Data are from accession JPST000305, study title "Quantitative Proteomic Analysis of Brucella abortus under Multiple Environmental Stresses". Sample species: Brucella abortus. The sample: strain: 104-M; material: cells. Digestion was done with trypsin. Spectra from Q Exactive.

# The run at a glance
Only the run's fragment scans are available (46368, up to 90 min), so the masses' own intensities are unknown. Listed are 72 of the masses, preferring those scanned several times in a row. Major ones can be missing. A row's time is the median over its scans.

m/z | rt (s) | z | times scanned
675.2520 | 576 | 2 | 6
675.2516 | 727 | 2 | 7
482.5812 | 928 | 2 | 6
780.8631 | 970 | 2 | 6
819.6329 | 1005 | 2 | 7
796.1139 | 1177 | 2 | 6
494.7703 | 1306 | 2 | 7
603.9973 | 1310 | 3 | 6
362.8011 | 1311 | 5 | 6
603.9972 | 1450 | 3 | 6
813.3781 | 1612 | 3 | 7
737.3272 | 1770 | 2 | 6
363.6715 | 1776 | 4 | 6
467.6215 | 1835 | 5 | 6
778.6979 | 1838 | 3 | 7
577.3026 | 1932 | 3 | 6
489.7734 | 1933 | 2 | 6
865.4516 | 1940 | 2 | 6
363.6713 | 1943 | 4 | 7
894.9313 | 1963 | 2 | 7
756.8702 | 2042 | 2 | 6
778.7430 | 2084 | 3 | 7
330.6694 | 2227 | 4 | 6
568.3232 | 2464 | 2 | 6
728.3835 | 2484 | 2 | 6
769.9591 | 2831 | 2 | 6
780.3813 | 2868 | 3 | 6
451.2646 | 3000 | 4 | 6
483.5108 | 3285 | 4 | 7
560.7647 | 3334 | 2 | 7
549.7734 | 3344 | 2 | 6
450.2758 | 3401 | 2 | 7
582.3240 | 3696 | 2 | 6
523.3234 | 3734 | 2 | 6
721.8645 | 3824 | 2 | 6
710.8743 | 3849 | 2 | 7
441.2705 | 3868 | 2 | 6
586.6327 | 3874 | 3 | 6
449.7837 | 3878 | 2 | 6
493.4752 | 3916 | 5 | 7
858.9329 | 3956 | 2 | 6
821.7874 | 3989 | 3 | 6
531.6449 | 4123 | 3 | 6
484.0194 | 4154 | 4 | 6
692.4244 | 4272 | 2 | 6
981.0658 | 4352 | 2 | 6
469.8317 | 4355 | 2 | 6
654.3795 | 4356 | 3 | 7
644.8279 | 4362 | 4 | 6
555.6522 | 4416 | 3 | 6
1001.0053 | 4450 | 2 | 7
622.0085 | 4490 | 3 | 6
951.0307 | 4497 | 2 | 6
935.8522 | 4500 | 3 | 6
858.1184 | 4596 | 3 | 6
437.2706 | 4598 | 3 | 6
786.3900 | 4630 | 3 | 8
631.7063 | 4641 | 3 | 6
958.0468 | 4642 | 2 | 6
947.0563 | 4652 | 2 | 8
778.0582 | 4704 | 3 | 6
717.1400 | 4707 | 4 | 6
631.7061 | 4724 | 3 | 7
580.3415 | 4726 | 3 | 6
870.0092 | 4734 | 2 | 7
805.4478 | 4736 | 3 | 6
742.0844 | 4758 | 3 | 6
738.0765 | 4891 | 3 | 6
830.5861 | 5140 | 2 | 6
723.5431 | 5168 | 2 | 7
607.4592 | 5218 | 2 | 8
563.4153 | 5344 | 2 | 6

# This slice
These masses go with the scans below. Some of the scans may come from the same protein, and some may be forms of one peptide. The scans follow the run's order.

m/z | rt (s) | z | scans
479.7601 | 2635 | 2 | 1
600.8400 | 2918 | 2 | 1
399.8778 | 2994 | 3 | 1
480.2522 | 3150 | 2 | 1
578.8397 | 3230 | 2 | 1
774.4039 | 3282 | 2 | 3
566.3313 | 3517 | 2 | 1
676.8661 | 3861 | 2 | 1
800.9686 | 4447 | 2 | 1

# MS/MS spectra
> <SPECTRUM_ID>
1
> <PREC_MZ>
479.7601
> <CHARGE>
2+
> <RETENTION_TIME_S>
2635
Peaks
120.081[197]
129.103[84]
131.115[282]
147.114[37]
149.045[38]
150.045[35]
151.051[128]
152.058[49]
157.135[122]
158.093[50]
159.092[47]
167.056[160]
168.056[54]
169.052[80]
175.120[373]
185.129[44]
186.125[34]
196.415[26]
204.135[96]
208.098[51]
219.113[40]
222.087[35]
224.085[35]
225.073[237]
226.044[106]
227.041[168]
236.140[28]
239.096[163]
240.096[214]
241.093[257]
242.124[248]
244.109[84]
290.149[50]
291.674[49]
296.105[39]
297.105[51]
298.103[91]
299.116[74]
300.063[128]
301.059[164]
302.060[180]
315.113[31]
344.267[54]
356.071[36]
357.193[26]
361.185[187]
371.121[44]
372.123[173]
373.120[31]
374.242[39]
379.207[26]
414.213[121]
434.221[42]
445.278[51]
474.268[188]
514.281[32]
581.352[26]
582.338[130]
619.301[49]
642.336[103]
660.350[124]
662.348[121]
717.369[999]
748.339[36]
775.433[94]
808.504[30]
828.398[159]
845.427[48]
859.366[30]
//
Annotated peaks: 175.12 -> y1 +R, 290.15 -> y2 +D, 361.19 -> y3 +A, 474.27 -> y4 +L, 660.35 -> y5 +W, 717.37 -> y6 +G, 845.43 -> y7 +Q, 158.09 -> y1-NH3, 642.34 -> y5-H2O, 828.40 -> y7-NH3, 414.21 -> y7-H2O++, 357.19 -> internal GWL, 159.09 -> Imm-W
Best hit: LQGWLADR
Reliability: almost certain, 99%
Protein: Hypothetical mannosyltransferase (BruAb1_0552, Q57EJ7)

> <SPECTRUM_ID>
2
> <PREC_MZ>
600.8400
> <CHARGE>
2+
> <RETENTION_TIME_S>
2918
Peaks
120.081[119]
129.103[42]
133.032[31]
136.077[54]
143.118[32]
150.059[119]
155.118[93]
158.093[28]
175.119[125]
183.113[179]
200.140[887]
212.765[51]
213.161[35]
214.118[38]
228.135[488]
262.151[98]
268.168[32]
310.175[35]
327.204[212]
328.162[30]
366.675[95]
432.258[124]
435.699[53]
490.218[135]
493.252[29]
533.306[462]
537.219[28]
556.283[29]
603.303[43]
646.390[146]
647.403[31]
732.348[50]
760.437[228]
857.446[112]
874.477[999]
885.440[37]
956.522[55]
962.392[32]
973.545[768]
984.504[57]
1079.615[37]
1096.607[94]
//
Annotated peaks: 175.12 -> y1 +R, 262.15 -> y2 +S, 432.26 -> y4 +GI, 533.31 -> y5 +T, 646.39 -> y6 +I, 760.44 -> y7 +N, 874.48 -> y8 +N, 973.55 -> y9 +V, 228.14 -> b2 +NL, 327.20 -> b3 +V, 158.09 -> y1-NH3, 857.45 -> y8-NH3, 956.52 -> y9-NH3, 310.18 -> b3-NH3, 200.14 -> a2, 213.16 -> internal LV, 214.12 -> internal VN, 328.16 -> internal VNN
Best hit: NLVNNITGISR
Reliability: almost certain, 99%
Protein: Hypothetical mannosyltransferase (BruAb1_0552, Q57EJ7)

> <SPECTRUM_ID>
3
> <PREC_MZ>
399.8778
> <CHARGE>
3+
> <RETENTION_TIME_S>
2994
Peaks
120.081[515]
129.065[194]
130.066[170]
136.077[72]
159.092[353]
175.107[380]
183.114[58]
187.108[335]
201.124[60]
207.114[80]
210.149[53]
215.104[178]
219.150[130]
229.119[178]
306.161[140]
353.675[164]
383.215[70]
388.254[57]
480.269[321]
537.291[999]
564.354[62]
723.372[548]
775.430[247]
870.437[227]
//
Annotated peaks: 383.22 -> y3 +AHR, 480.27 -> y4 +P, 537.29 -> y5 +G, 723.37 -> y6 +W, 870.44 -> y7 +F, 229.12 -> b2 +ID, 353.68 -> y6-NH3++, 201.12 -> a2, 187.11 -> internal DV-CO, 215.10 -> internal DV, 120.08 -> Imm-F, 159.09 -> Imm-W
Best hit: IDVFWGPAHR
Reliability: almost certain, 99%
Protein: Hypothetical mannosyltransferase (BruAb1_0552, Q57EJ7)

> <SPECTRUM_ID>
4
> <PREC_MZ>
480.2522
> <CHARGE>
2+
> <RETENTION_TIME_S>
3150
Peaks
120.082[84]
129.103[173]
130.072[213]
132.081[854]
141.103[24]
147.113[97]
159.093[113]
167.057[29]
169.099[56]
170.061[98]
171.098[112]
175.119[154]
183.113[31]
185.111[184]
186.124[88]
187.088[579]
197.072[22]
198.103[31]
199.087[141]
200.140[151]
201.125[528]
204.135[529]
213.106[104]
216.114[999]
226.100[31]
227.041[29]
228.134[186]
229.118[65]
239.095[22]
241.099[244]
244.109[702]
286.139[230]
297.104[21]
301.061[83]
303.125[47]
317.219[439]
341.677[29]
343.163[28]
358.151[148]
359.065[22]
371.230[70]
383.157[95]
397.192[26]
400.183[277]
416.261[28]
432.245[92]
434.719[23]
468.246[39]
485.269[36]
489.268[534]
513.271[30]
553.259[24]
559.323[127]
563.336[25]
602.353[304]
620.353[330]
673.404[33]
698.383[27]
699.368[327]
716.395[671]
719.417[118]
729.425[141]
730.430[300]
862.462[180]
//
Annotated peaks: 147.11 -> y1 +K, 204.14 -> y2 +G, 317.22 -> y3 +I, 432.25 -> y4 +D, 489.27 -> y5 +G, 602.35 -> y6 +L, 716.40 -> y7 +N, 244.11 -> b2 +GW, 358.15 -> b3 +N, 129.10 -> y1-H2O, 186.12 -> y2-H2O, 698.38 -> y7-H2O, 699.37 -> y7-NH3, 226.10 -> b2-H2O, 216.11 -> a2, 200.14 -> internal NL-CO, 201.13 -> internal DI-CO, 228.13 -> internal NL, 229.12 -> internal DI, 286.14 -> internal LGD, 343.16 -> internal GDIG, 400.18 -> internal NLGD, 159.09 -> Imm-W
Best hit: GWNLGDIGK
Reliability: almost certain, 99%
Protein: Hypothetical mannosyltransferase (BruAb1_0552, Q57EJ7)

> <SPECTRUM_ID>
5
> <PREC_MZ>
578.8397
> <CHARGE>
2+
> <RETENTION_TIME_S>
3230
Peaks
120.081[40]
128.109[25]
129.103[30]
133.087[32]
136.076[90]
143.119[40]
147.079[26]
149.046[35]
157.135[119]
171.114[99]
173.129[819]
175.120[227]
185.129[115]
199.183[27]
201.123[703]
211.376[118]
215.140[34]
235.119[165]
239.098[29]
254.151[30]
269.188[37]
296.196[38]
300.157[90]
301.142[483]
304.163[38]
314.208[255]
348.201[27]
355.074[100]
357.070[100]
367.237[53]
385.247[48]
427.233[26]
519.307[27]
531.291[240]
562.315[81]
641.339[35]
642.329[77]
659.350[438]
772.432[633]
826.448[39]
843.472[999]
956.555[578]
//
Annotated peaks: 175.12 -> y1 +R, 304.16 -> y2 +E, 531.29 -> y4 +NI, 659.35 -> y5 +Q, 772.43 -> y6 +L, 843.47 -> y7 +A, 956.56 -> y8 +L, 201.12 -> b2 +SL, 314.21 -> b3 +L, 385.25 -> b4 +A, 641.34 -> y5-H2O, 642.33 -> y5-NH3, 826.45 -> y7-NH3, 296.20 -> b3-H2O, 367.24 -> b4-H2O, 173.13 -> a2, 157.14 -> internal LA-CO, 185.13 -> internal LA, 427.23 -> internal ALQN
Best hit: SLLALQNIER
Reliability: almost certain, 99%
Protein: Hypothetical mannosyltransferase (BruAb1_0552, Q57EJ7)

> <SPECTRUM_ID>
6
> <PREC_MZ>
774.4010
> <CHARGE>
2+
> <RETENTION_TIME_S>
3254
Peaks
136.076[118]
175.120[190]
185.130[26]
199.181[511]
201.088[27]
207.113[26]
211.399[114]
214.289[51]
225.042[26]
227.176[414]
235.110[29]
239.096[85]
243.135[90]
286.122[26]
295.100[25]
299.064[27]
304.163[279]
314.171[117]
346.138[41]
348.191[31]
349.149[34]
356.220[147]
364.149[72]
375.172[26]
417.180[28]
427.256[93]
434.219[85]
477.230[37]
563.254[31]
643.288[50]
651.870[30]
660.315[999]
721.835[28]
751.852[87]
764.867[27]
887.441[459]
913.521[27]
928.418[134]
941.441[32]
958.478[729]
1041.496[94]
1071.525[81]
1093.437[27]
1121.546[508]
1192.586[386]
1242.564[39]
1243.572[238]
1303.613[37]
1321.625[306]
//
Annotated peaks: 175.12 -> y1 +R, 434.22 -> y3 +C[Carbamidomethyl]V, 660.32 -> y5 +PE, 887.44 -> y7 +NL, 958.48 -> y8 +A, 1121.55 -> y9 +Y, 1192.59 -> y10 +A, 1321.63 -> y11 +E, 227.18 -> b2 +LL, 356.22 -> b3 +E, 427.26 -> b4 +A, 643.29 -> y5-NH3, 1303.61 -> y11-H2O, 199.18 -> a2, 201.09 -> internal EA, 207.11 -> internal AY-CO, 235.11 -> internal AY, 243.14 -> internal LE, 314.17 -> internal LEA, 346.14 -> internal EAY-H2O, 349.15 -> internal YAN, 364.15 -> internal EAY, 136.08 -> Imm-Y
Best hit: LLEAYANLPEC[Carbamidomethyl]VR
Reliability: almost certain, 99%
Protein: Hypothetical mannosyltransferase (BruAb1_0552, Q57EJ7)

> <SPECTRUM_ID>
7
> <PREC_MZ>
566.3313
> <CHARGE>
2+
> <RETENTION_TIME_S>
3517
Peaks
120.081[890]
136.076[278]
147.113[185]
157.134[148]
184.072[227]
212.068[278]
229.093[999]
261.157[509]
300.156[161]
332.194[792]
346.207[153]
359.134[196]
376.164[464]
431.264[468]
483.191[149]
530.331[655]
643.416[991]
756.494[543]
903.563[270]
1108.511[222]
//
Annotated peaks: 147.11 -> y1 +K, 261.16 -> y3 +GG, 332.19 -> y4 +A, 431.26 -> y5 +V, 530.33 -> y6 +V, 643.42 -> y7 +L, 756.49 -> y8 +L, 903.56 -> y9 +F, 229.09 -> b2 +NN, 376.16 -> b3 +F, 212.07 -> b2-NH3, 359.13 -> b3-NH3, 120.08 -> Imm-F
Best hit: NNFLLVVAGGK
Reliability: almost certain, 99%
Protein: Hypothetical mannosyltransferase (BruAb1_0552, Q57EJ7)

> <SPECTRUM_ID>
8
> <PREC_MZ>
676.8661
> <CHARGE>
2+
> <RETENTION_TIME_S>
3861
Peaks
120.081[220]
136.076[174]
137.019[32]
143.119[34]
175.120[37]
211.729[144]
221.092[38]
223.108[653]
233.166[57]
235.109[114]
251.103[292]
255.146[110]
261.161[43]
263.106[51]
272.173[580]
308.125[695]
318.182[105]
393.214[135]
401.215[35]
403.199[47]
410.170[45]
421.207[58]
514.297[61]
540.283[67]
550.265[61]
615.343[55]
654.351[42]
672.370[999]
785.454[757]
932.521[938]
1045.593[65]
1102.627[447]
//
Annotated peaks: 175.12 -> y1 +R, 272.17 -> y2 +P, 401.22 -> y3 +E, 514.30 -> y4 +L, 615.34 -> y5 +T, 672.37 -> y6 +G, 785.45 -> y7 +I, 932.52 -> y8 +F, 1045.59 -> y9 +L, 1102.63 -> y10 +G, 251.10 -> b2 +SY, 308.13 -> b3 +G, 421.21 -> b4 +L, 255.15 -> y2-NH3, 654.35 -> y6-H2O, 403.20 -> b4-H2O, 550.27 -> b5-H2O, 223.11 -> a2, 393.21 -> a4, 221.09 -> internal YG, 233.17 -> internal LF-CO, 261.16 -> internal LF, 318.18 -> internal GLF, 120.08 -> Imm-F, 136.08 -> Imm-Y
Best hit: SYGLFIGTLEPR
Reliability: almost certain, 99%
Protein: Hypothetical mannosyltransferase (BruAb1_0552, Q57EJ7)

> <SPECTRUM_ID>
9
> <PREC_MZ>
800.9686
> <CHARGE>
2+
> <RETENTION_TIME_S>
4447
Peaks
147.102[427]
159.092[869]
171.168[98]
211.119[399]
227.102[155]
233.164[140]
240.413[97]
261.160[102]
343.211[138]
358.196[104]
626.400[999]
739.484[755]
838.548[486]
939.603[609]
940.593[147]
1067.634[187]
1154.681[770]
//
Annotated peaks: 626.40 -> y5, 739.48 -> y6 +L, 838.55 -> y7 +V, 939.60 -> y8 +T, 1154.68 -> y10 +SQ, 261.16 -> b2 +LF, 233.16 -> a2, 159.09 -> Imm-W
Best hit: LFWSQTVLPLQLR
Reliability: almost certain, 99%
Protein: Hypothetical mannosyltransferase (BruAb1_0552, Q57EJ7)

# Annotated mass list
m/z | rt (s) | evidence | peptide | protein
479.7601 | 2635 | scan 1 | LQGWLADR | Hypothetical mannosyltransferase (Q57EJ7)
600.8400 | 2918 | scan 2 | NLVNNITGISR | Hypothetical mannosyltransferase (Q57EJ7)
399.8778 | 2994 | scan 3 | IDVFWGPAHR | Hypothetical mannosyltransferase (Q57EJ7)
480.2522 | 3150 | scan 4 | GWNLGDIGK | Hypothetical mannosyltransferase (Q57EJ7)
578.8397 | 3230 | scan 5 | SLLALQNIER | Hypothetical mannosyltransferase (Q57EJ7)
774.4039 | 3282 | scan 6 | LLEAYANLPEC[Carbamidomethyl]VR | Hypothetical mannosyltransferase (Q57EJ7)
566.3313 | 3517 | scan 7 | NNFLLVVAGGK | Hypothetical mannosyltransferase (Q57EJ7)
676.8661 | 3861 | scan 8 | SYGLFIGTLEPR | Hypothetical mannosyltransferase (Q57EJ7)
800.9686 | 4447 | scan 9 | LFWSQTVLPLQLR | Hypothetical mannosyltransferase (Q57EJ7)

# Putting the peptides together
- Scans 1, 2, 3, 4, 5, 6, 7, 8 and 9: 9 peptides of Hypothetical mannosyltransferase (BruAb1_0552, Q57EJ7). These scans cover residues 9-19, 67-79, 83-92, 120-127, 189-200, 206-238 and 338-347 of its 372 residues.